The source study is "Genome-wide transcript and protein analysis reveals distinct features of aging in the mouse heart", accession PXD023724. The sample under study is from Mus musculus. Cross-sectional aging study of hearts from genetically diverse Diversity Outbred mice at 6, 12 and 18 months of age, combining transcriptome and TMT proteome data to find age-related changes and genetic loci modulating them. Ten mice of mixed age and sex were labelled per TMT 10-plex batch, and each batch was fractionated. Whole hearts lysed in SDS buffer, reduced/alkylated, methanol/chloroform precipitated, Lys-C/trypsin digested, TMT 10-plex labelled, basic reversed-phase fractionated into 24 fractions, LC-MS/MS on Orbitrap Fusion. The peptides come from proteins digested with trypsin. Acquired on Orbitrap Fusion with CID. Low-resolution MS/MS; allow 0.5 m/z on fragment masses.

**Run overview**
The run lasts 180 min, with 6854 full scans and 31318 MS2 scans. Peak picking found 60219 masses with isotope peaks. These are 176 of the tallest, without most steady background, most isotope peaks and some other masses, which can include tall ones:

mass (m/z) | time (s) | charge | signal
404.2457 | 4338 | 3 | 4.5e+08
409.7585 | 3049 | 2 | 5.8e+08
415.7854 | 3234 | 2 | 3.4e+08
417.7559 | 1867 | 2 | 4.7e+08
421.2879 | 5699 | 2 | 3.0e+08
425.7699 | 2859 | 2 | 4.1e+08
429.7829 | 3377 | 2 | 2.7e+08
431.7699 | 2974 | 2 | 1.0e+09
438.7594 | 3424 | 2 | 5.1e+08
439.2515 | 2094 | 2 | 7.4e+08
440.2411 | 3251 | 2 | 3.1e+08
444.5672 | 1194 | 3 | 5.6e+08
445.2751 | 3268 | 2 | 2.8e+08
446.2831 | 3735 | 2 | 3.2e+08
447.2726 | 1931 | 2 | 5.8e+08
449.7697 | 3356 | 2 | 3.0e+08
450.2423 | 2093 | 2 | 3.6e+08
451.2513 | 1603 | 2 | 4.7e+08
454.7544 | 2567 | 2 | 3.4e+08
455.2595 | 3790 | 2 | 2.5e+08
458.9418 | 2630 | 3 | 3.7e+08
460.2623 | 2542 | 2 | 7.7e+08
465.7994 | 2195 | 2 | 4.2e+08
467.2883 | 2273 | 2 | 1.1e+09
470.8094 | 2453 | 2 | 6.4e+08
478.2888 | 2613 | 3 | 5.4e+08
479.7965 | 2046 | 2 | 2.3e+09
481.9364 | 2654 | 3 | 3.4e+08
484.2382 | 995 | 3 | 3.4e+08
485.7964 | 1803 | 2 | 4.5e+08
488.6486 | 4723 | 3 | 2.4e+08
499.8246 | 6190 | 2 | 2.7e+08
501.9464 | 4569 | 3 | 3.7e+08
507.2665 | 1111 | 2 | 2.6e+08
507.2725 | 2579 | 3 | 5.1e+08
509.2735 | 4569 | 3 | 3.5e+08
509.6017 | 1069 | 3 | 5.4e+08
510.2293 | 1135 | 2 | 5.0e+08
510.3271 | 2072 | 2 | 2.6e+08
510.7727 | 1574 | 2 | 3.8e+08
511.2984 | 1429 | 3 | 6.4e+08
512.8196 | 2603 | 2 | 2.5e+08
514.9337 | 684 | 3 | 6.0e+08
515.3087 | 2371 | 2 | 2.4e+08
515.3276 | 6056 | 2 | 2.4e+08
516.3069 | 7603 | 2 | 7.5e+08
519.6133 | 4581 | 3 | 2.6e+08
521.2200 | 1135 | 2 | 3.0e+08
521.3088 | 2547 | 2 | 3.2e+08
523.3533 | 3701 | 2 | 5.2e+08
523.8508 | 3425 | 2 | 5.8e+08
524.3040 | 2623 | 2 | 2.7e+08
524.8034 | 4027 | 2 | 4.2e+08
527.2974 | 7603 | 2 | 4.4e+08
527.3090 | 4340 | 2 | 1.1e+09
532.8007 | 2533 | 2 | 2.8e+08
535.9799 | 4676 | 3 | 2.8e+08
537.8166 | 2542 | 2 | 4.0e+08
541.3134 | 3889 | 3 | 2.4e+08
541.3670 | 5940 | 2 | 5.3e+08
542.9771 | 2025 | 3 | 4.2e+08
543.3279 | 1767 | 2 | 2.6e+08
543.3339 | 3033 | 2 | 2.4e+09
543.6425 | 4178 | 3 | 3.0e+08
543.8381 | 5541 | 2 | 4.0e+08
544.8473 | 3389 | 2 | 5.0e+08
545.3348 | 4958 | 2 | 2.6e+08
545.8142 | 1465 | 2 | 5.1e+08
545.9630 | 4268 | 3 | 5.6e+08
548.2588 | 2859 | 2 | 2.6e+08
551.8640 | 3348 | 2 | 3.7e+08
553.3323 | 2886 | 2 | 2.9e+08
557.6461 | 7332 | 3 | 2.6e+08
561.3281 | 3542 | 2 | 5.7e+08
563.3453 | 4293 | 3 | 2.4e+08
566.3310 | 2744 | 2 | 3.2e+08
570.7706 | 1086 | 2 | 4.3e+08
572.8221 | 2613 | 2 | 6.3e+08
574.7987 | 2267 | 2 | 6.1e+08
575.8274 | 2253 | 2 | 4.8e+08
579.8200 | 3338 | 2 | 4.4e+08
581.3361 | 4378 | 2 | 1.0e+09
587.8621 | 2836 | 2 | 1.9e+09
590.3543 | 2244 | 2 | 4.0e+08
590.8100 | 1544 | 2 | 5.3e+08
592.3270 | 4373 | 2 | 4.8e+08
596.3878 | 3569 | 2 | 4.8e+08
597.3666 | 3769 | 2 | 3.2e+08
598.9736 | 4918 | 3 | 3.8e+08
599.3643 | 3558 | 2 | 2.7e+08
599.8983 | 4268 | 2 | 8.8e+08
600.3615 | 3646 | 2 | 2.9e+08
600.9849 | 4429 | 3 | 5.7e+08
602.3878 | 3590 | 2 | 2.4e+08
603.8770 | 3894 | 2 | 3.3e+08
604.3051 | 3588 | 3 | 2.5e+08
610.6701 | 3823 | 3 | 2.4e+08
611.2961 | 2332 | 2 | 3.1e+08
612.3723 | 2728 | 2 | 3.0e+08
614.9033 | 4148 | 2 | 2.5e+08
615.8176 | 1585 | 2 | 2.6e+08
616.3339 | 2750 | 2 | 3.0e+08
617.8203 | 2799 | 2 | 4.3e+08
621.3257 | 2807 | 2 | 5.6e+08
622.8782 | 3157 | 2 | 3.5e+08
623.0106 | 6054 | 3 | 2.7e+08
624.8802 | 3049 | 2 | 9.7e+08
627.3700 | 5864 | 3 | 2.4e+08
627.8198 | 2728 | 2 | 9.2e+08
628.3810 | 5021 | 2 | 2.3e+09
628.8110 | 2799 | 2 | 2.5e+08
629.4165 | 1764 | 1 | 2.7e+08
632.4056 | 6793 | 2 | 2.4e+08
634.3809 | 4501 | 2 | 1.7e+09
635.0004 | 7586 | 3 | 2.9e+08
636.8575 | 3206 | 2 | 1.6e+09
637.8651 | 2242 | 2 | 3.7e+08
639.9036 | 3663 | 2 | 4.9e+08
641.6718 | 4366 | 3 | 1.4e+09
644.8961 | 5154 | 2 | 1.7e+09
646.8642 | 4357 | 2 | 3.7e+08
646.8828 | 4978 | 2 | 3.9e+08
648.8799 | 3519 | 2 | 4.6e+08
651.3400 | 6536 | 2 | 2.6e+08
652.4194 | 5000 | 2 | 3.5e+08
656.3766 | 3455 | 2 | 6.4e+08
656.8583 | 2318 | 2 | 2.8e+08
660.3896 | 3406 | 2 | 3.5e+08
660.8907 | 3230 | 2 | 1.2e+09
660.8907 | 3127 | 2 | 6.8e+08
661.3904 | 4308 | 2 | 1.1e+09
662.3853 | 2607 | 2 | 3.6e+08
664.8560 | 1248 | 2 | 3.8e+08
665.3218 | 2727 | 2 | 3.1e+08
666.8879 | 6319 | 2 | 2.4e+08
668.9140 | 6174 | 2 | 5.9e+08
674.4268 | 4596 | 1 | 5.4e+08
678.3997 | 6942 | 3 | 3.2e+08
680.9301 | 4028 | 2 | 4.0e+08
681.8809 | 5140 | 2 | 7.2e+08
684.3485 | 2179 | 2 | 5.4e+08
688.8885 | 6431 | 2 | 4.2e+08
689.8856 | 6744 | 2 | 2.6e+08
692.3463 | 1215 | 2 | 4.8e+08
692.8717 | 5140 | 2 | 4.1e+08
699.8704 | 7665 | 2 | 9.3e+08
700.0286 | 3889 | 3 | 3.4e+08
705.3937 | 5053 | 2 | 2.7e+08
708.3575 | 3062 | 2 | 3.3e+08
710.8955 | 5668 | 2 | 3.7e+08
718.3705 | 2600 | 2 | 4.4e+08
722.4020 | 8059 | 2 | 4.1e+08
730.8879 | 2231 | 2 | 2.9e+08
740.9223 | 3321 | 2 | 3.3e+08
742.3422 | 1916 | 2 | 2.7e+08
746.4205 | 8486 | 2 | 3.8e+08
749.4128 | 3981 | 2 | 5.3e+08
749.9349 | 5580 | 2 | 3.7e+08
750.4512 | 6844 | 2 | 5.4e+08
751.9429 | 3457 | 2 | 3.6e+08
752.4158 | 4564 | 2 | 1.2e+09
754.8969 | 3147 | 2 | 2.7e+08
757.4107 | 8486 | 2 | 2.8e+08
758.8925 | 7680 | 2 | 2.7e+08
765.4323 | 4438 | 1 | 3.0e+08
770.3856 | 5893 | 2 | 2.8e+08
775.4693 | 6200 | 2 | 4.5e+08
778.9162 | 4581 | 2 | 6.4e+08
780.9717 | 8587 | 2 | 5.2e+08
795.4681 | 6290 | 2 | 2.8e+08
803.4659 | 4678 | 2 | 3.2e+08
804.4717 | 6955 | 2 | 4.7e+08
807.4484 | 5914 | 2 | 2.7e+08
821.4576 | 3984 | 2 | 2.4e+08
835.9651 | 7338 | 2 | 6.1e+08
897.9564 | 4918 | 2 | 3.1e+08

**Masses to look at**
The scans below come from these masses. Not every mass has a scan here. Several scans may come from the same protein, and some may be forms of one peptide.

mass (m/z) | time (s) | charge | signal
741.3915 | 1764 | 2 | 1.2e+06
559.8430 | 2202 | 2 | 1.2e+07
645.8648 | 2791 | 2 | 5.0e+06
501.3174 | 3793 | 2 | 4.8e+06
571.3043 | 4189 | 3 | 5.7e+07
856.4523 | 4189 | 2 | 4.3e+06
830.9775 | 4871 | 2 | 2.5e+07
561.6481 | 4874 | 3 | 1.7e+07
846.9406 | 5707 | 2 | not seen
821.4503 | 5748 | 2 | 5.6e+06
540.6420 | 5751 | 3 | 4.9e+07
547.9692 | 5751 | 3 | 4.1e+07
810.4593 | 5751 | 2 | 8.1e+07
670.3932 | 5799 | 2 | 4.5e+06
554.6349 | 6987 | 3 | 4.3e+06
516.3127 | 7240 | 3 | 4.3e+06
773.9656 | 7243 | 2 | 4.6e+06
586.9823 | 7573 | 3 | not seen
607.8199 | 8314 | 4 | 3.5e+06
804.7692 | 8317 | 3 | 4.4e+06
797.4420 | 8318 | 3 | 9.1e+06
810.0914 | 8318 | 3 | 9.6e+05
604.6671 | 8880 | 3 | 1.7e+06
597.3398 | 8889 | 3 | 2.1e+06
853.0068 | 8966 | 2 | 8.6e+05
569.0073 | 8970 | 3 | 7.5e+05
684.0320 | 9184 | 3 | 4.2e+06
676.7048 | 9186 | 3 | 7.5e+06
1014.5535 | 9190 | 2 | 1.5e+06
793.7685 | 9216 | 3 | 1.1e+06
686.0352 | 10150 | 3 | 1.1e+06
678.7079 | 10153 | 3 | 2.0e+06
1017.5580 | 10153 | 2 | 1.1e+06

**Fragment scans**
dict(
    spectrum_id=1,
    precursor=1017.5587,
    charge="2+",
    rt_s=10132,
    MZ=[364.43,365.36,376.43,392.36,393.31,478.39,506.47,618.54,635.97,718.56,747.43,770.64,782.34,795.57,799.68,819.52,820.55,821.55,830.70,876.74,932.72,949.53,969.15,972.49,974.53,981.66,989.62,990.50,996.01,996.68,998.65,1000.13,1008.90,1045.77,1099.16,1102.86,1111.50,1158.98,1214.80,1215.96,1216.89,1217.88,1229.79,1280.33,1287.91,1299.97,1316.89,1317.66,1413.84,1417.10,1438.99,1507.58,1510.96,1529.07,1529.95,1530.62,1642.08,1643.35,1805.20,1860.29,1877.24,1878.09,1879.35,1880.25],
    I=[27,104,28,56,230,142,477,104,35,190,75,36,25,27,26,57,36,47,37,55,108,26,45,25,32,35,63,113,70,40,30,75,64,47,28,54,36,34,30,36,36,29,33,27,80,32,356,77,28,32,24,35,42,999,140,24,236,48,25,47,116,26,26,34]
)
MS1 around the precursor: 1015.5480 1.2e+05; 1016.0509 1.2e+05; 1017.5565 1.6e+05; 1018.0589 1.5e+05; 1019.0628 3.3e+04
Proposed sequence: [TMT6plex]-YLPDTLLLEEC[Carbamidomethyl]GLLR
Match probability: 99%
Assigned peaks: {"618.54": "y(5)", "747.43": "y(6)", "989.62": "y(8)", "1102.86": "y(9)", "1215.96": "y(10)", "1316.89": "y(11)", "1529.07": "y(13)", "1642.08": "y(14)", "821.55": "y(14)++", "393.31": "b(1)", "506.47": "b(2)", "718.56": "b(4)", "819.52": "b(5)", "932.72": "b(6)", "1045.77": "b(7)", "1158.98": "b(8)", "1287.91": "b(9)", "1860.29": "b(14)", "1413.84": "y(12)-H2O", "1510.96": "y(13)-H2O", "365.36": "a(1)", "478.39": "a(2)", "1008.90": "precursor-H2O++", "820.55": "b(5) 13C", "1529.95": "y(13) 13C"}

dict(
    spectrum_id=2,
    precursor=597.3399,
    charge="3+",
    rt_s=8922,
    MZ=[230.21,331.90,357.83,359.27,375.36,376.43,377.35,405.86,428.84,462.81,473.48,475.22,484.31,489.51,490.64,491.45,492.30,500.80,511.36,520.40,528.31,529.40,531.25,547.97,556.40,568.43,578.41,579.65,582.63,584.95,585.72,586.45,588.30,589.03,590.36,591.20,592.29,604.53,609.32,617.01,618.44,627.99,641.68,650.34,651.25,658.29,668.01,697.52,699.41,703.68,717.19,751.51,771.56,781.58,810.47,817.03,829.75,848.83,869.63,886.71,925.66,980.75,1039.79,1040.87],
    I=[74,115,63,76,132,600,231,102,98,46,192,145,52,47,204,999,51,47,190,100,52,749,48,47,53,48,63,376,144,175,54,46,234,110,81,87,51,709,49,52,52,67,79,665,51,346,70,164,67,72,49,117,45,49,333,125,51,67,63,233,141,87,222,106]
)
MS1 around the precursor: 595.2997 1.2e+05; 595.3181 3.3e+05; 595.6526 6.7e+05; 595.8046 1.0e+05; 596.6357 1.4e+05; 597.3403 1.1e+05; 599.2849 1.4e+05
Proposed sequence: [TMT6plex]-EGIPALDNFLDK[TMT6plex]
Match probability: 99%
Assigned peaks: {"376.43": "y(1)", "491.45": "y(2)", "604.53": "y(3)", "751.51": "y(4)", "980.75": "y(6)", "529.40": "b(3)", "697.52": "b(5)", "810.47": "b(6)", "405.86": "b(6)++", "925.66": "b(7)", "1039.79": "b(8)", "520.40": "b(8)++", "650.34": "b(10)++", "473.48": "y(2)-H2O", "586.45": "y(3)-H2O", "584.95": "b(9)-H2O++", "511.36": "b(8)-H2O++ or b(3)-H2O", "492.30": "y(2) 13C", "1040.87": "b(8) 13C"}

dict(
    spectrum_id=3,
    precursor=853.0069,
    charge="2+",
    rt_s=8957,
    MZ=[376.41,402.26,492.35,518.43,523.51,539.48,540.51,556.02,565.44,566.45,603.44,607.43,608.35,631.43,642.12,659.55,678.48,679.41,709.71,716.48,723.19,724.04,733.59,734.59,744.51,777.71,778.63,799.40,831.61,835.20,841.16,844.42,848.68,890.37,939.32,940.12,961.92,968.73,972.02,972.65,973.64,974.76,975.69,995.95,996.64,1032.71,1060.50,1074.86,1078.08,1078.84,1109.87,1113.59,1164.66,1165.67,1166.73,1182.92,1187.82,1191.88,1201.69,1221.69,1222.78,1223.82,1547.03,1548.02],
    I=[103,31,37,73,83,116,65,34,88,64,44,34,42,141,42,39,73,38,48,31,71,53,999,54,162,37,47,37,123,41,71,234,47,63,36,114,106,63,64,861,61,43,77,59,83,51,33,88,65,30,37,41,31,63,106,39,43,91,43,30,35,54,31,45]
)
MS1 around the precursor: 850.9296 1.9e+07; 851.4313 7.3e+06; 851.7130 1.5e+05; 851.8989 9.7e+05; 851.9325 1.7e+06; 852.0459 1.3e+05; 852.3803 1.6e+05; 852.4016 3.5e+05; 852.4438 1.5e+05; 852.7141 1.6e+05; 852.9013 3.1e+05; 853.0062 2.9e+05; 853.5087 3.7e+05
Proposed sequence: [TMT6plex]-C[Carbamidomethyl]QLILDPIFK[TMT6plex]
Match probability: 99%
Assigned peaks: {"376.41": "y(1)", "523.51": "y(2)", "733.59": "y(4)", "848.68": "y(5)", "1074.86": "y(7)", "1187.82": "y(8)", "518.43": "b(2)", "631.43": "b(3)", "744.51": "b(4)", "972.65": "b(6)", "1182.92": "b(8)", "831.61": "y(5)-NH3", "603.44": "a(3)", "844.42": "precursor-H2O++", "734.59": "y(4) 13C", "973.64": "b(6) 13C"}

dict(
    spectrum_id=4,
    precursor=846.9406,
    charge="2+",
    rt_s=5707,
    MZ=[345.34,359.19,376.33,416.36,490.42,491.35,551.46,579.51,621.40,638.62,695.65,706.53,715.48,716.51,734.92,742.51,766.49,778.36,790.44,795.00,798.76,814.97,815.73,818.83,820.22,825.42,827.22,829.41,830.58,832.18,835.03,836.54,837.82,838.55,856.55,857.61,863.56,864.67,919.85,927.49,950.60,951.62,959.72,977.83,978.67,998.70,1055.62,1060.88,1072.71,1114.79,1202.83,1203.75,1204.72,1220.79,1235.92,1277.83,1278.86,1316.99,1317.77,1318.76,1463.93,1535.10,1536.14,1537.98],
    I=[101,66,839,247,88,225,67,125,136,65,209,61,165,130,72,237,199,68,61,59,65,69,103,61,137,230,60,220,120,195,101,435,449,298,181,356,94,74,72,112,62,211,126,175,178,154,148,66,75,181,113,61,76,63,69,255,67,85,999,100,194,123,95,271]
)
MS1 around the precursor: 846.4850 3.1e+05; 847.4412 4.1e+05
Proposed sequence: [TMT6plex]-WYYNAAGFN[Deamidated]K[TMT6plex]
Match probability: 99%
Assigned peaks: {"376.33": "y(1)", "491.35": "y(2)", "638.62": "y(3)", "695.65": "y(4)", "766.49": "y(5)", "951.62": "y(7)", "1114.79": "y(8)", "1277.83": "y(9)", "416.36": "b(1)", "579.51": "b(2)", "742.51": "b(3)", "856.55": "b(4)", "927.49": "b(5)", "998.70": "b(6)", "1055.62": "b(7)", "1202.83": "b(8)", "1317.77": "b(9)", "621.40": "y(3)-NH3", "551.46": "a(2)", "1203.75": "b(8) 13C", "1278.86": "y(9) 13C", "1318.76": "b(9) 13C"}

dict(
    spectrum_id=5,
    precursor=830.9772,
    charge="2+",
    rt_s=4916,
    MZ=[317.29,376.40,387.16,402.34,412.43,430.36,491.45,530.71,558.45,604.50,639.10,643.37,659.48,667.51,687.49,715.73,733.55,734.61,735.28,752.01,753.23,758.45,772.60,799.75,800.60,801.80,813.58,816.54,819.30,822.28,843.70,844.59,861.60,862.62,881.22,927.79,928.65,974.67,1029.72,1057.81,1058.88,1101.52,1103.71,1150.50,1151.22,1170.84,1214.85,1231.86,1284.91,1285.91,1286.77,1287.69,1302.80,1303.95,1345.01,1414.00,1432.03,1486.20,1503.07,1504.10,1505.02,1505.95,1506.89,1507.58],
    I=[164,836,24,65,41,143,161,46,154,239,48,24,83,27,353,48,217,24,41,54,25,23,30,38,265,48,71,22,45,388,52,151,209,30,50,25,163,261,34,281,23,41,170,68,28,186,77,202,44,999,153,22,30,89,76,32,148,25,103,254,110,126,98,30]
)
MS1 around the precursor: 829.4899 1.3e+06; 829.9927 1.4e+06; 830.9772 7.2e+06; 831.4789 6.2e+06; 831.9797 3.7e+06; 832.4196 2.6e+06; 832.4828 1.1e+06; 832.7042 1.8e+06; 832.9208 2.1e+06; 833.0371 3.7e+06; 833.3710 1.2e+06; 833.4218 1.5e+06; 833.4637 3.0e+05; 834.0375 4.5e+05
Proposed sequence: [TMT6plex]-SIQEIQELDK[TMT6plex]
Match probability: 99%
Assigned peaks: {"376.40": "y(1)", "491.45": "y(2)", "604.50": "y(3)", "733.55": "y(4)", "861.60": "y(5)", "974.67": "y(6)", "1103.71": "y(7)", "1231.86": "y(8)", "1345.01": "y(9)", "317.29": "b(1)", "430.36": "b(2)", "558.45": "b(3)", "687.49": "b(4)", "800.60": "b(5)", "928.65": "b(6)", "1057.81": "b(7)", "1170.84": "b(8)", "1285.91": "b(9)", "843.70": "y(5)-H2O", "844.59": "y(5)-NH3", "1214.85": "y(8)-NH3", "412.43": "b(2)-H2O", "402.34": "a(2)", "659.48": "a(4)", "772.60": "a(5)", "1029.72": "a(7)", "822.28": "precursor-H2O++", "734.61": "y(4) 13C", "862.62": "y(5) 13C", "1058.88": "b(7) 13C", "1286.77": "b(9) 13C"}

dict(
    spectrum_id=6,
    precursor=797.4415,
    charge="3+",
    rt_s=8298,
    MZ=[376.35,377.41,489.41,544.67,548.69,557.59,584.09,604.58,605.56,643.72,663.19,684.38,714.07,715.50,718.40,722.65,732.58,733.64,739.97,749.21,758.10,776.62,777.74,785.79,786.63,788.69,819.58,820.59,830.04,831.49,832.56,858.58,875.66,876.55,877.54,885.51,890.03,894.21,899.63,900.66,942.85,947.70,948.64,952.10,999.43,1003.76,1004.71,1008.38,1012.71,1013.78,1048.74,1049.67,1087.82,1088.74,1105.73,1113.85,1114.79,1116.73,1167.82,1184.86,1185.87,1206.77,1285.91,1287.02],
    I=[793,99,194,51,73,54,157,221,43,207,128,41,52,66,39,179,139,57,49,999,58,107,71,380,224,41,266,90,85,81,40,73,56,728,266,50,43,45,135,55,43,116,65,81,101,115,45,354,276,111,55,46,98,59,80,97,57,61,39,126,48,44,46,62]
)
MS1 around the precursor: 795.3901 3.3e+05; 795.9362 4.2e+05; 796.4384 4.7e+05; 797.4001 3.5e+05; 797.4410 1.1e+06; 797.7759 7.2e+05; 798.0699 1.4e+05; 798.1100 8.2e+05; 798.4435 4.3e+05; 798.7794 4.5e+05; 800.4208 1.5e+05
Proposed sequence: [TMT6plex]-DELQALLTATGTAGSQDIK[TMT6plex]
Match probability: 99%
Assigned peaks: {"376.35": "y(1)", "489.41": "y(2)", "604.58": "y(3)", "732.58": "y(4)", "819.58": "y(5)", "876.55": "y(6)", "947.70": "y(7)", "1048.74": "y(8)", "1105.73": "y(9)", "1206.77": "y(10)", "899.63": "b(6)", "1012.71": "b(7)", "1113.85": "b(8)", "1184.86": "b(9)", "1285.91": "b(10)", "643.72": "b(10)++", "722.65": "b(12)++", "758.10": "b(13)++", "1008.38": "b(18)++", "858.58": "y(6)-H2O", "584.09": "b(9)-H2O++", "663.19": "b(11)-H2O++", "749.21": "b(13)-H2O++", "999.43": "b(18)-H2O++", "377.41": "y(1) 13C", "605.56": "y(3) 13C", "733.64": "y(4) 13C", "820.59": "y(5) 13C", "877.54": "y(6) 13C", "900.66": "b(6) 13C", "948.64": "y(7) 13C", "1013.78": "b(7) 13C", "1049.67": "y(8) 13C", "1114.79": "b(8) 13C", "1185.87": "b(9) 13C"}

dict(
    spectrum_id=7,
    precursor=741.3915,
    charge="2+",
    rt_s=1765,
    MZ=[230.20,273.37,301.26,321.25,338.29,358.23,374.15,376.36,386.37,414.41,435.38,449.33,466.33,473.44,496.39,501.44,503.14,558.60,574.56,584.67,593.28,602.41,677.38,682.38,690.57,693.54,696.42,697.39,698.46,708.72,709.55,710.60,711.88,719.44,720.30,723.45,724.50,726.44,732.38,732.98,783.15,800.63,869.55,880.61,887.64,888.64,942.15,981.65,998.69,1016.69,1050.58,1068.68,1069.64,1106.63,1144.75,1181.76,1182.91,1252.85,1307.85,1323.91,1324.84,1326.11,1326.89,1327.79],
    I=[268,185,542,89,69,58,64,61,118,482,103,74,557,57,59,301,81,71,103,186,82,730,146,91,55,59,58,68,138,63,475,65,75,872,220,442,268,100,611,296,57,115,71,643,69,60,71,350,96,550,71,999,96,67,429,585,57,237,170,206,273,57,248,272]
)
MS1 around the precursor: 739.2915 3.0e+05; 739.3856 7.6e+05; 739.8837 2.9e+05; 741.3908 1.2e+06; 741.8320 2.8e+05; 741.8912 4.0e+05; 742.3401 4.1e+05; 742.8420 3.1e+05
Proposed sequence: [TMT6plex]-AISTPTSEQYR
Match probability: 99%
Assigned peaks: {"338.29": "y(2)", "466.33": "y(3)", "682.38": "y(5)", "880.61": "y(7)", "981.65": "y(8)", "1068.68": "y(9)", "1181.76": "y(10)", "301.26": "b(1)", "414.41": "b(2)", "501.44": "b(3)", "602.41": "b(4)", "800.63": "b(6)", "887.64": "b(7)", "1016.69": "b(8)", "1144.75": "b(9)", "1307.85": "b(10)", "321.25": "y(2)-NH3", "449.33": "y(3)-NH3", "1050.58": "y(9)-H2O", "869.55": "b(7)-H2O", "998.69": "b(8)-H2O", "273.37": "a(1)", "386.37": "a(2)", "473.44": "a(3)", "574.56": "a(4)", "732.38": "precursor-H2O++", "1069.64": "y(9) 13C", "1182.91": "y(10) 13C"}

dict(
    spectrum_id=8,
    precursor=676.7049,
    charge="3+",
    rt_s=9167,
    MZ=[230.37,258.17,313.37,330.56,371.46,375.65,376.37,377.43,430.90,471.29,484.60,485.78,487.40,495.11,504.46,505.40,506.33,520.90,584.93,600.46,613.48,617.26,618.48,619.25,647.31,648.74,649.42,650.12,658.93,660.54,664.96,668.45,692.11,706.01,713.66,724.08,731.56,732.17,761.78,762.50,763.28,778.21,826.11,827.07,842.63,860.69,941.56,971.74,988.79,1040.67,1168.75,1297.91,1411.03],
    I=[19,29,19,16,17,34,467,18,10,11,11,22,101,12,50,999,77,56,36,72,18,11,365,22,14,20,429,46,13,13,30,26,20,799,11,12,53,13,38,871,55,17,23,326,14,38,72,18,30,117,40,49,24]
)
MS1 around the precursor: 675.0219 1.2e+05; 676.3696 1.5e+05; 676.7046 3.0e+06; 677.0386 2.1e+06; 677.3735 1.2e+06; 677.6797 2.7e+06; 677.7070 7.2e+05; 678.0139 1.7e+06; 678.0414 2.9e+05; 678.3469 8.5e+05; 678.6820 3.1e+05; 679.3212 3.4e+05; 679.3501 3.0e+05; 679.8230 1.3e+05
Proposed sequence: [TMT6plex]-TFGENYVQELLEK[TMT6plex]
Match probability: 99%
Assigned peaks: {"376.37": "y(1)", "505.40": "y(2)", "618.48": "y(3)", "731.56": "y(4)", "860.69": "y(5)", "988.79": "y(6)", "941.56": "b(6)", "1040.67": "b(7)", "520.90": "b(7)++", "1168.75": "b(8)", "584.93": "b(8)++", "1297.91": "b(9)", "649.42": "b(9)++", "706.01": "b(10)++", "762.50": "b(11)++", "827.07": "b(12)++", "487.40": "y(2)-H2O", "600.46": "y(3)-H2O", "377.43": "y(1) 13C", "506.33": "y(2) 13C"}

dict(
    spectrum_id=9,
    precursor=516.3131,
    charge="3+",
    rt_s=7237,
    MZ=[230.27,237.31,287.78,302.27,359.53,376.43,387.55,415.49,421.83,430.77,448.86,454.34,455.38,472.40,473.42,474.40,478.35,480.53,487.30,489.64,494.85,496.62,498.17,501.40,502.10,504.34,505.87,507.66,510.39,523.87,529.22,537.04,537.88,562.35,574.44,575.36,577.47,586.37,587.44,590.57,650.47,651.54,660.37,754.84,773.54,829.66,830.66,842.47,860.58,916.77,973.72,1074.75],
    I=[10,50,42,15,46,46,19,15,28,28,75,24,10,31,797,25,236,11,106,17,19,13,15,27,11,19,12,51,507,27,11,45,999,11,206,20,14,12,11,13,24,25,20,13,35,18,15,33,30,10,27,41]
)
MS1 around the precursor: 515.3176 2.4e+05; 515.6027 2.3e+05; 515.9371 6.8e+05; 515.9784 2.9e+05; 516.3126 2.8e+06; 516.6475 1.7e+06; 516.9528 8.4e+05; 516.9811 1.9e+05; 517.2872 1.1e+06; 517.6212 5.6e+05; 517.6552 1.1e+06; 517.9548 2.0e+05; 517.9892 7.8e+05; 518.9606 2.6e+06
Proposed sequence: [TMT6plex]-DALMISLTPK[TMT6plex]
Match probability: 99%
Assigned peaks: {"376.43": "y(1)", "473.42": "y(2)", "237.31": "y(2)++", "574.44": "y(3)", "287.78": "y(3)++", "773.54": "b(5)", "860.58": "b(6)", "430.77": "b(6)++", "973.72": "b(7)", "487.30": "b(7)++", "1074.75": "b(8)", "537.88": "b(8)++", "842.47": "b(6)-H2O", "421.83": "b(6)-H2O++", "478.35": "b(7)-H2O++", "474.40": "y(2) 13C", "575.36": "y(3) 13C"}

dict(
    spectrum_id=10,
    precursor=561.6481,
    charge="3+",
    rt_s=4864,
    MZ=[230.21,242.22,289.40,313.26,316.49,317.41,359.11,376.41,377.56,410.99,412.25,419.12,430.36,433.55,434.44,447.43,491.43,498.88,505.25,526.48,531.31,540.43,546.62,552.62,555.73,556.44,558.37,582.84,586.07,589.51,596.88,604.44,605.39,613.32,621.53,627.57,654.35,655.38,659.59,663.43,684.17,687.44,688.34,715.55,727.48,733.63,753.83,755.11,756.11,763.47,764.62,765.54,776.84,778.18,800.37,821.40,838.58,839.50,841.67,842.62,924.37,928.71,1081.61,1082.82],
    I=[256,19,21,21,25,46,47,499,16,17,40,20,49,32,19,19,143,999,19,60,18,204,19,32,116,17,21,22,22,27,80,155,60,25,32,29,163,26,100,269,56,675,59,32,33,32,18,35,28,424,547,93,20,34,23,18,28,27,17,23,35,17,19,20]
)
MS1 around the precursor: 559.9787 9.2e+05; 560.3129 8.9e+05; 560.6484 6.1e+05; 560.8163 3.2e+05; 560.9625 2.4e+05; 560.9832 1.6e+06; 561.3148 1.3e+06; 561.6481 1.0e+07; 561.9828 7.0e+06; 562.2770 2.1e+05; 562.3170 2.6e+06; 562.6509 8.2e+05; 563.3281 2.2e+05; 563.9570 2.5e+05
Against scan 5, this peptide measures about 21.98 Da heavier. The peaks in common include scan 5's b(1), b(2), b(3), b(4), y(1), y(2) and y(3).
Proposed sequence: [TMT6plex]-SIQEIQELDK[TMT6plex] + a sodium ion in place of a proton (+21.982 Da) (site open)
Match probability: 90%
Assigned peaks: {"376.41": "y(1)", "491.43": "y(2)", "604.44": "y(3)", "498.88": "y(6)++", "627.57": "y(8)++", "684.17": "y(9)++", "317.41": "b(1)", "430.36": "b(2)", "558.37": "b(3)", "687.44": "b(4)", "596.88": "b(8)++", "654.35": "b(9)++", "412.25": "b(2)-H2O", "289.40": "a(1)", "659.59": "a(4)", "540.43": "b(7)++ or b(3)-H2O", "555.73": "precursor-H2O+++", "377.56": "y(1) 13C", "605.39": "y(3) 13C", "688.34": "b(4) 13C"}

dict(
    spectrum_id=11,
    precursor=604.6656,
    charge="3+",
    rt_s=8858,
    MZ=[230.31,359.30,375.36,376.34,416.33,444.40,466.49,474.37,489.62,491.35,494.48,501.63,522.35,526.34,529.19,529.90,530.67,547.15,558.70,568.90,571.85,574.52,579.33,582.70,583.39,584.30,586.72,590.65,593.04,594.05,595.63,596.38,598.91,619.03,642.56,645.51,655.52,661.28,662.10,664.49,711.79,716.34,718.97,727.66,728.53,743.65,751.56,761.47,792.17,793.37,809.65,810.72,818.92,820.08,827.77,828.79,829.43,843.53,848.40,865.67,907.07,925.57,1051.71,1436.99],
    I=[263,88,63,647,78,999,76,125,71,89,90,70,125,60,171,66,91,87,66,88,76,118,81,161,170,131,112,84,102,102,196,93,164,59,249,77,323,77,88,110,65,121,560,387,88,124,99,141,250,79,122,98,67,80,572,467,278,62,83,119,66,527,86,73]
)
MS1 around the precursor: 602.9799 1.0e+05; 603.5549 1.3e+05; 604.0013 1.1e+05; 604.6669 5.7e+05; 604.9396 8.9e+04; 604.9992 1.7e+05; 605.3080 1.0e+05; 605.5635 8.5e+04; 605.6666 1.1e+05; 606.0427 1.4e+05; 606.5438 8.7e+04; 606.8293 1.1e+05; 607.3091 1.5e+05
Against scan 2, this peptide measures about 21.98 Da heavier. Recurring here: that scan's b(3), y(1), y(2) and y(4). Shifted by that mass, divided by the ion's charge: that scan's b(10)++ to 661.28.
Proposed sequence: [TMT6plex]-EGIPALDNFLDK[TMT6plex] with a sodium ion in place of a proton (+21.982 Da) (unlocalised)
Match probability: 90%
Assigned peaks: {"376.34": "y(1)", "491.35": "y(2)", "751.56": "y(4)", "865.67": "y(5)", "558.70": "y(7)++", "642.56": "y(9)++", "727.66": "y(11)++", "359.30": "b(1)", "416.33": "b(2)", "529.19": "b(3)", "661.28": "b(10)++", "718.97": "b(11)++", "522.35": "b(8)-H2O++", "474.37": "b(7)++ or y(2)-NH3", "598.91": "precursor-H2O+++"}

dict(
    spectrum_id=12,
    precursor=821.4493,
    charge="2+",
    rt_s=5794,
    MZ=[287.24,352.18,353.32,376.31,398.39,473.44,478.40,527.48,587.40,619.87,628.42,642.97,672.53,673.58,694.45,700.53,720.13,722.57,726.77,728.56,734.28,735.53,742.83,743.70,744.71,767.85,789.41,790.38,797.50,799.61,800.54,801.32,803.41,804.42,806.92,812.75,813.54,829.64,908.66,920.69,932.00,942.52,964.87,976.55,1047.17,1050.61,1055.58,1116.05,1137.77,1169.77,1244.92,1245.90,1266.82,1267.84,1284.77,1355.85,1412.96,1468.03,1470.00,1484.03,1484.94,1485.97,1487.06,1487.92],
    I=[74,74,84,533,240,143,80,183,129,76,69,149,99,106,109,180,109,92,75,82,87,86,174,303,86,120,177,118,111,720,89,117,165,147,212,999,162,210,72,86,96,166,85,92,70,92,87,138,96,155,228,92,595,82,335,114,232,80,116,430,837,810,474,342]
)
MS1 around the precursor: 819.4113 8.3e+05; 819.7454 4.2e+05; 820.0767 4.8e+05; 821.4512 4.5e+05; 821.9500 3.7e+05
Proposed sequence: [TMT6plex]-GWNILTNSEK[TMT6plex] + a sodium ion in place of a proton (+21.982 Da) (site open)
Match probability: 90%
Assigned peaks: {"376.31": "y(1)", "527.48": "y(2)", "728.56": "y(4)", "829.64": "y(5)", "942.52": "y(6)", "1055.58": "y(7)", "1169.77": "y(8)", "1355.85": "y(9)", "287.24": "b(1)", "473.44": "b(2)", "587.40": "b(3)", "700.53": "b(4)", "1266.82": "b(9)", "672.53": "a(4)", "812.75": "precursor-H2O++", "1267.84": "b(9) 13C"}

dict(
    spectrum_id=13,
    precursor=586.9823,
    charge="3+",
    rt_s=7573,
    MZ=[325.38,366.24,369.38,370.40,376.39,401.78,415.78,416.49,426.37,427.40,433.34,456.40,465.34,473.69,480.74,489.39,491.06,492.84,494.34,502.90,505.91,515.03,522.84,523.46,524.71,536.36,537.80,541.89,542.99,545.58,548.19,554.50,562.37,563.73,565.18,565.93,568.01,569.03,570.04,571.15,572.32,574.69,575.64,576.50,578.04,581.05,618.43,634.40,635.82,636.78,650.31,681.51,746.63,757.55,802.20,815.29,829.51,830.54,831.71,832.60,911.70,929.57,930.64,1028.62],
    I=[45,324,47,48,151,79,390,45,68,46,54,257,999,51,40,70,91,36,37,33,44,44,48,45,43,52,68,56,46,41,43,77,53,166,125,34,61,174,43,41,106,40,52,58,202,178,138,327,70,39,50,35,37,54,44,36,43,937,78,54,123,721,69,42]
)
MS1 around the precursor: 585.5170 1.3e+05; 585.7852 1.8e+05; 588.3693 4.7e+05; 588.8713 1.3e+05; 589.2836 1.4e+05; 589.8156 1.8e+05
Proposed sequence: [TMT6plex]-AEGFPVPTIEWQR
Match probability: 99%
Assigned peaks: {"489.39": "y(3)", "618.43": "y(4)", "929.57": "y(7)", "465.34": "y(7)++", "563.73": "y(9)++", "634.40": "b(4)", "830.54": "b(6)", "415.78": "b(6)++", "456.40": "y(7)-H2O++", "366.24": "y(5)++ or b(5)++", "581.05": "precursor-H2O+++", "831.71": "b(6) 13C", "930.64": "y(7) 13C"}

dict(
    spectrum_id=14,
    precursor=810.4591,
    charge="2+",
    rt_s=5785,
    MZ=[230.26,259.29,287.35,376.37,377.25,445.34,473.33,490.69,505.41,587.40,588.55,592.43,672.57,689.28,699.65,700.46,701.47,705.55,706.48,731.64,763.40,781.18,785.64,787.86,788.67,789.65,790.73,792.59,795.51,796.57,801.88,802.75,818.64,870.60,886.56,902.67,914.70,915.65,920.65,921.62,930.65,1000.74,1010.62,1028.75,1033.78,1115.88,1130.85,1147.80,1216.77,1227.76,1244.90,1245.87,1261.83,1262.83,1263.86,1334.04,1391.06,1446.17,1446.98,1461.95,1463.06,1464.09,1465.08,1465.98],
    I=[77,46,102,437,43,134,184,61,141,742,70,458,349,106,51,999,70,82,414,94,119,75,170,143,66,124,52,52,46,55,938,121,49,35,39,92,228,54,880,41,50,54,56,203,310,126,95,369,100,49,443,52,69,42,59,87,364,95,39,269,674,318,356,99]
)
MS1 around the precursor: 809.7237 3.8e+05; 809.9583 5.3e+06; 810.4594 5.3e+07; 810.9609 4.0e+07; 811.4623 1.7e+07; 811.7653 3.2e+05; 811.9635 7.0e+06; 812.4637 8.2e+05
Relative to scan 12, this peptide measures about 21.98 Da lighter. Shared peaks include that scan's b(1), b(2), b(3), b(4) and y(1). Shifted by that mass: scan 12's b(9) to 1244.90, y(2) to 505.41, y(4) to 706.48, y(6) to 920.65, y(7) to 1033.78.
Proposed sequence: [TMT6plex]-GWNILTNSEK[TMT6plex]
Match probability: 99%
Assigned peaks: {"376.37": "y(1)", "505.41": "y(2)", "592.43": "y(3)", "706.48": "y(4)", "920.65": "y(6)", "1033.78": "y(7)", "1147.80": "y(8)", "287.35": "b(1)", "473.33": "b(2)", "587.40": "b(3)", "700.46": "b(4)", "914.70": "b(6)", "1028.75": "b(7)", "1115.88": "b(8)", "1244.90": "b(9)", "902.67": "y(6)-H2O", "795.51": "b(5)-H2O", "796.57": "b(5)-NH3", "1010.62": "b(7)-H2O", "1227.76": "b(9)-NH3", "259.29": "a(1)", "445.34": "a(2)", "785.64": "a(5)", "886.56": "a(6)", "1000.74": "a(7)", "1216.77": "a(9)", "801.88": "precursor-H2O++", "377.25": "y(1) 13C", "588.55": "b(3) 13C", "701.47": "b(4) 13C", "915.65": "b(6) 13C", "921.62": "y(6) 13C", "1245.87": "b(9) 13C"}

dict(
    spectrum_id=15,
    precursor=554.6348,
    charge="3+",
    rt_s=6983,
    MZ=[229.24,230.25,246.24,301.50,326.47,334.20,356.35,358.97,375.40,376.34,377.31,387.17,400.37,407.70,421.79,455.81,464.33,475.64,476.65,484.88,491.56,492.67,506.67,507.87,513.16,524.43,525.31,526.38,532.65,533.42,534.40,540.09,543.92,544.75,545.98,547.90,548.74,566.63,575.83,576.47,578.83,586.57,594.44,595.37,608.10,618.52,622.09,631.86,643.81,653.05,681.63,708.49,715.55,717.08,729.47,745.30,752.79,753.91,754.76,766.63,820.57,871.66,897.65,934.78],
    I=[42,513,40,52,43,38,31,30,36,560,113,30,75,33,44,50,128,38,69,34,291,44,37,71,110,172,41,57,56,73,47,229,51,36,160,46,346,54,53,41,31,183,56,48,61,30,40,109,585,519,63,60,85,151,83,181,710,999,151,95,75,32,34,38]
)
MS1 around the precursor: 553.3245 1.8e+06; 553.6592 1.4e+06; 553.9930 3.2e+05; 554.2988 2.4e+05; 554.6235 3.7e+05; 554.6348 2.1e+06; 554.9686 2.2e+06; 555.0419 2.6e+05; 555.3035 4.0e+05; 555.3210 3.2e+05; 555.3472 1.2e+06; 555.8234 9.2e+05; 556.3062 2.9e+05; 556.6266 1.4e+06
Proposed sequence: [TMT6plex]-AVLFC[Carbamidomethyl]LSEDK[TMT6plex] + a sodium ion in place of a proton (+21.982 Da) (site open)
Match probability: 90%
Assigned peaks: {"376.34": "y(1)", "491.56": "y(2)", "729.47": "y(4)", "421.79": "y(5)++", "631.86": "y(8)++", "681.63": "y(9)++", "400.37": "b(2)", "820.57": "b(5)", "586.57": "b(8)++", "643.81": "b(9)++", "548.74": "precursor-H2O+++", "377.31": "y(1) 13C", "492.67": "y(2) 13C"}

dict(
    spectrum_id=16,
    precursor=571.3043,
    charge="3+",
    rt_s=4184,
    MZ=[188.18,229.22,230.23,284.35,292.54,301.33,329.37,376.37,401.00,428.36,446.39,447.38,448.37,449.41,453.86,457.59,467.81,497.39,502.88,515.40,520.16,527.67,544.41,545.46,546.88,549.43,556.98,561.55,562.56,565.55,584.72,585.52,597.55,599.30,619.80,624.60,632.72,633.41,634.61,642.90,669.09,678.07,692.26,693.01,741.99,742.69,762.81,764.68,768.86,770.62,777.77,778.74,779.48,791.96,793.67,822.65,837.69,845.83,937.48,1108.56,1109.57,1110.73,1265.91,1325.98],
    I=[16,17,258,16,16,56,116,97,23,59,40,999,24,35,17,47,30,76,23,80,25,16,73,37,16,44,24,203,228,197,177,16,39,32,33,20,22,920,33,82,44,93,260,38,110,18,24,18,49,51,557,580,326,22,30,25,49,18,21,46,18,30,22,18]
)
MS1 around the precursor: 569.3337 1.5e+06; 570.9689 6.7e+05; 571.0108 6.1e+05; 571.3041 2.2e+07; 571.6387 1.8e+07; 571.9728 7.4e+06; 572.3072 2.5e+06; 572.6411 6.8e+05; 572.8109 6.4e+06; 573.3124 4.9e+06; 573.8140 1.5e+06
Proposed sequence: [TMT6plex]-VVSPWNSEDAK[TMT6plex] with a sodium ion in place of a proton (+21.982 Da); the site is not settled
Match probability: 90%
Assigned peaks: {"376.37": "y(1)", "447.38": "y(2)", "401.00": "y(5)++", "599.30": "y(8)++", "642.90": "y(9)++", "692.26": "y(10)++", "329.37": "b(1)", "428.36": "b(2)", "515.40": "b(3)", "633.41": "b(9)++", "669.09": "b(10)++", "497.39": "b(3)-H2O", "1110.73": "b(8)-H2O", "301.33": "a(1)", "448.37": "y(2) 13C"}

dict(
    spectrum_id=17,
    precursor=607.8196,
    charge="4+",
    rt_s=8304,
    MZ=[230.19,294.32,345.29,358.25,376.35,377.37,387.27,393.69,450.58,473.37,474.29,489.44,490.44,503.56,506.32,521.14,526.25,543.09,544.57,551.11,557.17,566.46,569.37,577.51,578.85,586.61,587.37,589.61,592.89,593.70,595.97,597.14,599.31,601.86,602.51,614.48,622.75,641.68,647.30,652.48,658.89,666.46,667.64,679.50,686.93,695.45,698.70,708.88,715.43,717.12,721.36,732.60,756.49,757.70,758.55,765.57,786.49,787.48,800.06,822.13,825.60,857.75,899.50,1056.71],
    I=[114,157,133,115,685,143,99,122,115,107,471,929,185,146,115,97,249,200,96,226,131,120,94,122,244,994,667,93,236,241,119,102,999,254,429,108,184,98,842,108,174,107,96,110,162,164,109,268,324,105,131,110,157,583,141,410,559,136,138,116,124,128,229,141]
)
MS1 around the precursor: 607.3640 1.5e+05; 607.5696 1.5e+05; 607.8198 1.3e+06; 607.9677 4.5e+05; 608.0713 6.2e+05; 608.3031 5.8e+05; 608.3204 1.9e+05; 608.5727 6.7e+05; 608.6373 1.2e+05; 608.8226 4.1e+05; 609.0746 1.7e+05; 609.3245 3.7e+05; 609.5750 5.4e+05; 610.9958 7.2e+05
Against scan 6, this peptide measures about 37.95 Da heavier. Shared peaks include that scan's b(6), b(13)++, y(1) and y(2).
Proposed sequence: [TMT6plex]-DELQALLTATGTAGSQDIK[TMT6plex] plus a calcium ion in place of two protons (+37.947 Da), site not determined
Match probability: 90%
Assigned peaks: {"376.35": "y(1)", "489.44": "y(2)", "622.75": "y(10)++", "708.88": "y(12)++", "765.57": "y(13)++", "822.13": "y(14)++", "857.75": "y(15)++", "345.29": "b(1)", "474.29": "b(2)", "715.43": "b(4)", "899.50": "b(6)", "592.89": "b(9)++", "757.70": "b(13)++", "569.37": "b(3)-H2O", "786.49": "b(5) or b(14)++", "377.37": "y(1) 13C", "490.44": "y(2) 13C"}

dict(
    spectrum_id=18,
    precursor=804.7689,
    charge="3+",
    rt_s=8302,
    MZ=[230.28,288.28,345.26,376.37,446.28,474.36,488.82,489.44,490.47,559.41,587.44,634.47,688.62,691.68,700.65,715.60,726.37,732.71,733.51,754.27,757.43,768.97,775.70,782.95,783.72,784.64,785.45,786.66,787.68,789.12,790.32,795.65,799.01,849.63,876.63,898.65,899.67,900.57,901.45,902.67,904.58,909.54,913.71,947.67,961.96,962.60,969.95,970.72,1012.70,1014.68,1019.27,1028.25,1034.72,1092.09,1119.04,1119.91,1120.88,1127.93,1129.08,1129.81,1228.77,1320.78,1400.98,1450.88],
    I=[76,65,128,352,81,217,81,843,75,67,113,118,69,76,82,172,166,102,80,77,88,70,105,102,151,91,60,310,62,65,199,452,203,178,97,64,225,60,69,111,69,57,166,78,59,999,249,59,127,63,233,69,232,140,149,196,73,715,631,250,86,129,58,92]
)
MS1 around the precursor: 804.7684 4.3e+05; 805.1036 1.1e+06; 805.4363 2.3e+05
Compared with scan 6, this peptide measures about 21.98 Da heavier. Shared peaks include that scan's b(6), b(7), y(1) and y(2). Moved by the same mass, divided by the ion's charge: scan 6's b(18)++ to 1019.27, y(6) to 898.65, y(9) to 1127.93, y(10) to 1228.77.
Proposed sequence: [TMT6plex]-DELQALLTATGTAGSQDIK[TMT6plex] with a sodium ion in place of a proton (+21.982 Da); the site is not settled
Match probability: 90%
Assigned peaks: {"376.37": "y(1)", "489.44": "y(2)", "898.65": "y(6)", "1127.93": "y(9)", "1228.77": "y(10)", "1400.98": "y(12)", "757.43": "y(13)++", "849.63": "y(15)++", "913.71": "y(16)++", "1034.72": "y(18)++", "345.26": "b(1)", "474.36": "b(2)", "587.44": "b(3)", "715.60": "b(4)", "899.67": "b(6)", "1012.70": "b(7)", "962.60": "b(17)++", "1019.27": "b(18)++", "904.58": "y(16)-H2O++", "634.47": "b(10)-H2O++", "446.28": "a(2)", "559.41": "a(3)", "786.66": "b(5) or b(14)++", "969.95": "y(17)++ or y(7)", "799.01": "precursor-H2O+++", "490.47": "y(2) 13C", "900.57": "b(6) 13C", "1129.08": "y(9) 13C"}

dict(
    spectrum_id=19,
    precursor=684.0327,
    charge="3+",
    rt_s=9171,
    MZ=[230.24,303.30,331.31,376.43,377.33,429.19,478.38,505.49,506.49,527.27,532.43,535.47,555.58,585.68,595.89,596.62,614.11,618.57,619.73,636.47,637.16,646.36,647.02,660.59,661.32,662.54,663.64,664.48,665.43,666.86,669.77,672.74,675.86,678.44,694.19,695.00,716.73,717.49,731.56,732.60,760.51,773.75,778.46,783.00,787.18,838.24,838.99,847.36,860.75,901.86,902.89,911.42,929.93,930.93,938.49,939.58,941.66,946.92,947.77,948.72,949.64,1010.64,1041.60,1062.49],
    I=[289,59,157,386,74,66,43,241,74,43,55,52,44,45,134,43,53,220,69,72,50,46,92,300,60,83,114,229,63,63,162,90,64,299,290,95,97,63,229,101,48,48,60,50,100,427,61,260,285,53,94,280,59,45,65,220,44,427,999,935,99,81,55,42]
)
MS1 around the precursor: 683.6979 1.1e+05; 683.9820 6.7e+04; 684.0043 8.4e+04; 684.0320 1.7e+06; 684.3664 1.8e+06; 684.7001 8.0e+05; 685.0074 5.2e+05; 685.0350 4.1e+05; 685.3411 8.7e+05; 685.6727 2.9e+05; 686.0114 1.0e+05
Against scan 8, this peptide measures about 21.98 Da heavier. Shared peaks include that scan's b(6), y(1), y(2), y(3) and y(4). Moved by the same mass, divided by the ion's charge: that scan's b(9)++ to 660.59, b(12)++ to 838.24, y(6) to 1010.64.
Proposed sequence: [TMT6plex]-TFGENYVQELLEK[TMT6plex] and a sodium ion in place of a proton (+21.982 Da), position not fixed by the fragments
Match probability: 90%
Assigned peaks: {"376.43": "y(1)", "505.49": "y(2)", "618.57": "y(3)", "731.56": "y(4)", "1010.64": "y(6)", "555.58": "y(7)++", "637.16": "y(8)++", "694.19": "y(9)++", "787.18": "y(11)++", "860.75": "y(12)++", "331.31": "b(1)", "478.38": "b(2)", "535.47": "b(3)", "664.48": "b(4)", "778.46": "b(5)", "941.66": "b(6)", "660.59": "b(9)++", "838.24": "b(12)++", "646.36": "b(4)-H2O", "760.51": "b(5)-H2O", "303.30": "a(1)", "678.44": "precursor-H2O+++", "377.33": "y(1) 13C", "506.49": "y(2) 13C", "619.73": "y(3) 13C", "665.43": "b(4) 13C", "732.60": "y(4) 13C"}

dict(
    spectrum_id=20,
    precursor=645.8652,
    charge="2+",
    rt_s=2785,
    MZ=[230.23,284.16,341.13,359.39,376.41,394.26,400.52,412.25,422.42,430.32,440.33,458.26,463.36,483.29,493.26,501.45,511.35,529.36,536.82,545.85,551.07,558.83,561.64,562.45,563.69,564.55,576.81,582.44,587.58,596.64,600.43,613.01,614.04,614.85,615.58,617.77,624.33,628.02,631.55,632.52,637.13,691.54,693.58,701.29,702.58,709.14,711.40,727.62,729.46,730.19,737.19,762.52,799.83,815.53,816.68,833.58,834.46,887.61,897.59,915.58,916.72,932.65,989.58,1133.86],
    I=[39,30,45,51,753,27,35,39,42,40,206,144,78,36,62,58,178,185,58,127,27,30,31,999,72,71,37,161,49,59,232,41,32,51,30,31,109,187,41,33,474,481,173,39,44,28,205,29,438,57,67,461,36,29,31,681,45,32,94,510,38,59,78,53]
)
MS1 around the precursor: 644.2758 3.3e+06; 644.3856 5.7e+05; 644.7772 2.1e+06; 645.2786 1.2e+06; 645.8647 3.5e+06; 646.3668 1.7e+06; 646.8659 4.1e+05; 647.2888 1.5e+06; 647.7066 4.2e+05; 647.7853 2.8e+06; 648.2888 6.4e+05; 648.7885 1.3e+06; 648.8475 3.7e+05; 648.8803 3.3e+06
Proposed sequence: VTTGVAAEWK[TMT6plex]
Match probability: 99%
Assigned peaks: {"376.41": "y(1)", "562.45": "y(2)", "691.54": "y(3)", "762.52": "y(4)", "833.58": "y(5)", "932.65": "y(6)", "989.58": "y(7)", "545.85": "y(8)++", "458.26": "b(5)", "529.36": "b(6)", "600.43": "b(7)", "729.46": "b(8)", "915.58": "b(9)", "815.53": "y(5)-H2O", "284.16": "b(3)-H2O", "440.33": "b(5)-H2O", "511.35": "b(6)-H2O", "582.44": "b(7)-H2O", "711.40": "b(8)-H2O", "897.59": "b(9)-H2O", "430.32": "a(5)", "637.13": "precursor-H2O++", "834.46": "y(5) 13C", "916.72": "b(9) 13C"}

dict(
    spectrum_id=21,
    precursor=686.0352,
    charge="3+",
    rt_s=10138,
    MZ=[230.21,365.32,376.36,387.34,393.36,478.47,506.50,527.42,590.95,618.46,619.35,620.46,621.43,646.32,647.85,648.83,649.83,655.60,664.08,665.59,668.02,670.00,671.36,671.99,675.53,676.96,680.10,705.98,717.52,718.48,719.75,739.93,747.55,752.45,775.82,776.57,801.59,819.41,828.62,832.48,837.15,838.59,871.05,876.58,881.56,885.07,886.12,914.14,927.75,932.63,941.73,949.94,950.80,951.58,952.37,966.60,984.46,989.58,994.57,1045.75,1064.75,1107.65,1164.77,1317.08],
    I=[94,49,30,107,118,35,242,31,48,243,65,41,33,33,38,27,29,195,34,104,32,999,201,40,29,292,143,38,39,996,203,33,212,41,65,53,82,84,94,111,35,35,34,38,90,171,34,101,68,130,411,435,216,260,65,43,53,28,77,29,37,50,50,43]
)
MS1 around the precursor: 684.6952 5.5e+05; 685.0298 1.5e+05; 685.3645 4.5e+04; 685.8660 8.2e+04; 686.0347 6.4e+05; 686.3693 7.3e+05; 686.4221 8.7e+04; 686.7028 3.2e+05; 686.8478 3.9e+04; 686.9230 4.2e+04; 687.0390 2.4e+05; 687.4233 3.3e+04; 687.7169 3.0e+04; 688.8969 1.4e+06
Relative to scan 1, the neutral mass is about 21.98 Da heavier. The peaks in common include scan 1's b(1), b(4), b(6), b(7), y(5) and y(6). Shifted by that mass, divided by the ion's charge: that scan's y(14)++ to 832.48.
Proposed sequence: [TMT6plex]-YLPDTLLLEEC[Carbamidomethyl]GLLR plus a sodium ion in place of a proton (+21.982 Da), site not determined
Match probability: 90%
Assigned peaks: {"618.46": "y(5)", "747.55": "y(6)", "670.00": "y(11)++", "832.48": "y(14)++", "393.36": "b(1)", "718.48": "b(4)", "932.63": "b(6)", "1045.75": "b(7)", "655.60": "b(9)++", "828.62": "b(12)++", "885.07": "b(13)++", "941.73": "b(14)++", "994.57": "y(8)-NH3", "1107.65": "y(9)-NH3", "801.59": "b(5)-H2O", "365.32": "a(1)", "478.47": "a(2)", "506.50": "y(8)++ or b(2)", "819.41": "b(5) or b(12)-H2O++", "680.10": "precursor-H2O+++"}

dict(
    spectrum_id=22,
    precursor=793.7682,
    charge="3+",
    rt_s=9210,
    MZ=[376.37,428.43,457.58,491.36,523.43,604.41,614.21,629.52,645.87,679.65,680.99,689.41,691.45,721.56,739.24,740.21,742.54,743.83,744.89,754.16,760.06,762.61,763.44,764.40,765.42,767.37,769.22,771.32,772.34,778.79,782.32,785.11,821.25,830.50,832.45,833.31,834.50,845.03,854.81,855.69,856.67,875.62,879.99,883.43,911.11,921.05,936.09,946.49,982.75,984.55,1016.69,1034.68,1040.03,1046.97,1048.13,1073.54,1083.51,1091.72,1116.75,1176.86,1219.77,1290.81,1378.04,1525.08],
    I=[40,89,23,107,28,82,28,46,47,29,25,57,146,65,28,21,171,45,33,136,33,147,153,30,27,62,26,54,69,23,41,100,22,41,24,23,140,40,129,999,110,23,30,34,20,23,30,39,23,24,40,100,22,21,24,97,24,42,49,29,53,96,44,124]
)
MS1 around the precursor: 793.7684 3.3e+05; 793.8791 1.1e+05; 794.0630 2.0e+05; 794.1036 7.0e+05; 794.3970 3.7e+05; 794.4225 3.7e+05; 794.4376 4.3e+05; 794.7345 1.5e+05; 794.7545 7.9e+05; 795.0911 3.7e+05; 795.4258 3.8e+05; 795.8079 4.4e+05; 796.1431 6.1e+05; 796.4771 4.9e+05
Proposed sequence: [TMT6plex]-VTGAALIPPPGETALASLGQASE
Match probability: 90%
Assigned peaks: {"491.36": "y(5)", "604.41": "y(6)", "691.45": "y(7)", "762.61": "y(8)", "875.62": "y(9)", "629.52": "b(5)", "742.54": "b(6)", "855.69": "b(7)", "428.43": "b(7)++", "1073.54": "b(21)++", "1116.75": "b(22)++", "754.16": "y(16)-H2O++", "856.67": "b(7) 13C"}

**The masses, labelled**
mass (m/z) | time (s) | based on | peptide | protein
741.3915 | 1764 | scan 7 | [TMT6plex]-AISTPTSEQYR | Bckdha
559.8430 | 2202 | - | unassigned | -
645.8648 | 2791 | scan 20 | VTTGVAAEWK[TMT6plex] | Ndufs1
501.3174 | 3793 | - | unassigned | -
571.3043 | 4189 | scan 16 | [TMT6plex]-VVSPWNSEDAK[TMT6plex], carrying a sodium ion in place of a proton (+21.982 Da) at an undetermined site | Pdhb
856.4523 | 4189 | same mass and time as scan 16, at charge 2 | [TMT6plex]-VVSPWNSEDAK[TMT6plex], carrying a sodium ion in place of a proton (+21.982 Da) at an undetermined site | Pdhb
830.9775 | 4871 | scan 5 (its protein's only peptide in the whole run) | [TMT6plex]-SIQEIQELDK[TMT6plex] | Arhgdia (rests on one peptide)
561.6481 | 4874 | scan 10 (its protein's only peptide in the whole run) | [TMT6plex]-SIQEIQELDK[TMT6plex] + a sodium ion in place of a proton (+21.982 Da) (site open) | Arhgdia (rests on one peptide)
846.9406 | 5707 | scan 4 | [TMT6plex]-WYYNAAGFN[Deamidated]K[TMT6plex] | Uqcrb
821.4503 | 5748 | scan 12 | [TMT6plex]-GWNILTNSEK[TMT6plex] and a sodium ion in place of a proton (+21.982 Da), position not fixed by the fragments | Ndufs1
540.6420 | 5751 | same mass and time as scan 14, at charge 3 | [TMT6plex]-GWNILTNSEK[TMT6plex] | Ndufs1
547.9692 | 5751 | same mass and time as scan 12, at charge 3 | [TMT6plex]-GWNILTNSEK[TMT6plex] + a sodium ion in place of a proton (+21.982 Da) (site open) | Ndufs1
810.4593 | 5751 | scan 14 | [TMT6plex]-GWNILTNSEK[TMT6plex] | Ndufs1
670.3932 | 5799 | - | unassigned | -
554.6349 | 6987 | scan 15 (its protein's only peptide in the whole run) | [TMT6plex]-AVLFC[Carbamidomethyl]LSEDK[TMT6plex] with a sodium ion in place of a proton (+21.982 Da) (unlocalised) | Cfl1 (rests on one peptide)
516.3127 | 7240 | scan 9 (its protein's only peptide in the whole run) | [TMT6plex]-DALMISLTPK[TMT6plex] | Ig gamma-3 chain C region (P03987) (rests on one peptide)
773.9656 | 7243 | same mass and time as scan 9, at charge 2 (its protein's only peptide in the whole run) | [TMT6plex]-DALMISLTPK[TMT6plex] | Ig gamma-3 chain C region (P03987) (rests on one peptide)
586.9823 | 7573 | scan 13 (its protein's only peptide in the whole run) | [TMT6plex]-AEGFPVPTIEWQR | Papln (rests on one peptide)
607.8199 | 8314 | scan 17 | [TMT6plex]-DELQALLTATGTAGSQDIK[TMT6plex] plus a calcium ion in place of two protons (+37.947 Da), site not determined | Snta1
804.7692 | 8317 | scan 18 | [TMT6plex]-DELQALLTATGTAGSQDIK[TMT6plex], carrying a sodium ion in place of a proton (+21.982 Da) at an undetermined site | Snta1
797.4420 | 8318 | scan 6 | [TMT6plex]-DELQALLTATGTAGSQDIK[TMT6plex] | Snta1
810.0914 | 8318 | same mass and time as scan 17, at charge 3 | [TMT6plex]-DELQALLTATGTAGSQDIK[TMT6plex] with a calcium ion in place of two protons (+37.947 Da) (unlocalised) | Snta1
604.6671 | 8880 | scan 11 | [TMT6plex]-EGIPALDNFLDK[TMT6plex] + a sodium ion in place of a proton (+21.982 Da) (site open) | Eef2
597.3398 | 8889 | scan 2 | [TMT6plex]-EGIPALDNFLDK[TMT6plex] | Eef2
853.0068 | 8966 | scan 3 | [TMT6plex]-C[Carbamidomethyl]QLILDPIFK[TMT6plex] | Eef2
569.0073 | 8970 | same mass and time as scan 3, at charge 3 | [TMT6plex]-C[Carbamidomethyl]QLILDPIFK[TMT6plex] | Eef2
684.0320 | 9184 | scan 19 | [TMT6plex]-TFGENYVQELLEK[TMT6plex] and a sodium ion in place of a proton (+21.982 Da), position not fixed by the fragments | Plpbp
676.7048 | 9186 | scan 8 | [TMT6plex]-TFGENYVQELLEK[TMT6plex] | Plpbp
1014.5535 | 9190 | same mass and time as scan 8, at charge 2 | [TMT6plex]-TFGENYVQELLEK[TMT6plex] | Plpbp
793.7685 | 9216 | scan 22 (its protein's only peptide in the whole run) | [TMT6plex]-VTGAALIPPPGETALASLGQASE | Ndufaf3 (rests on one peptide)
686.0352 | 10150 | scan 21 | [TMT6plex]-YLPDTLLLEEC[Carbamidomethyl]GLLR with a sodium ion in place of a proton (+21.982 Da) (unlocalised) | Comt
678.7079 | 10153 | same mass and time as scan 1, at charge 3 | [TMT6plex]-YLPDTLLLEEC[Carbamidomethyl]GLLR | Comt
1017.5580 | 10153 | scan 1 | [TMT6plex]-YLPDTLLLEEC[Carbamidomethyl]GLLR | Comt

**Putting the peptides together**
- Scans 2, 3 and 11: 2 peptides of Elongation factor 2 (Eef2, P58252). These scans cover residues 290-299 and 846-857 of its 858 residues.
- Scans 12, 14 and 20: 2 peptides of NADH-ubiquinone oxidoreductase 75 kDa subunit, mitochondrial (Ndufs1, Q91VD9). These scans cover residues 99-108 and 502-511 of its 727 residues.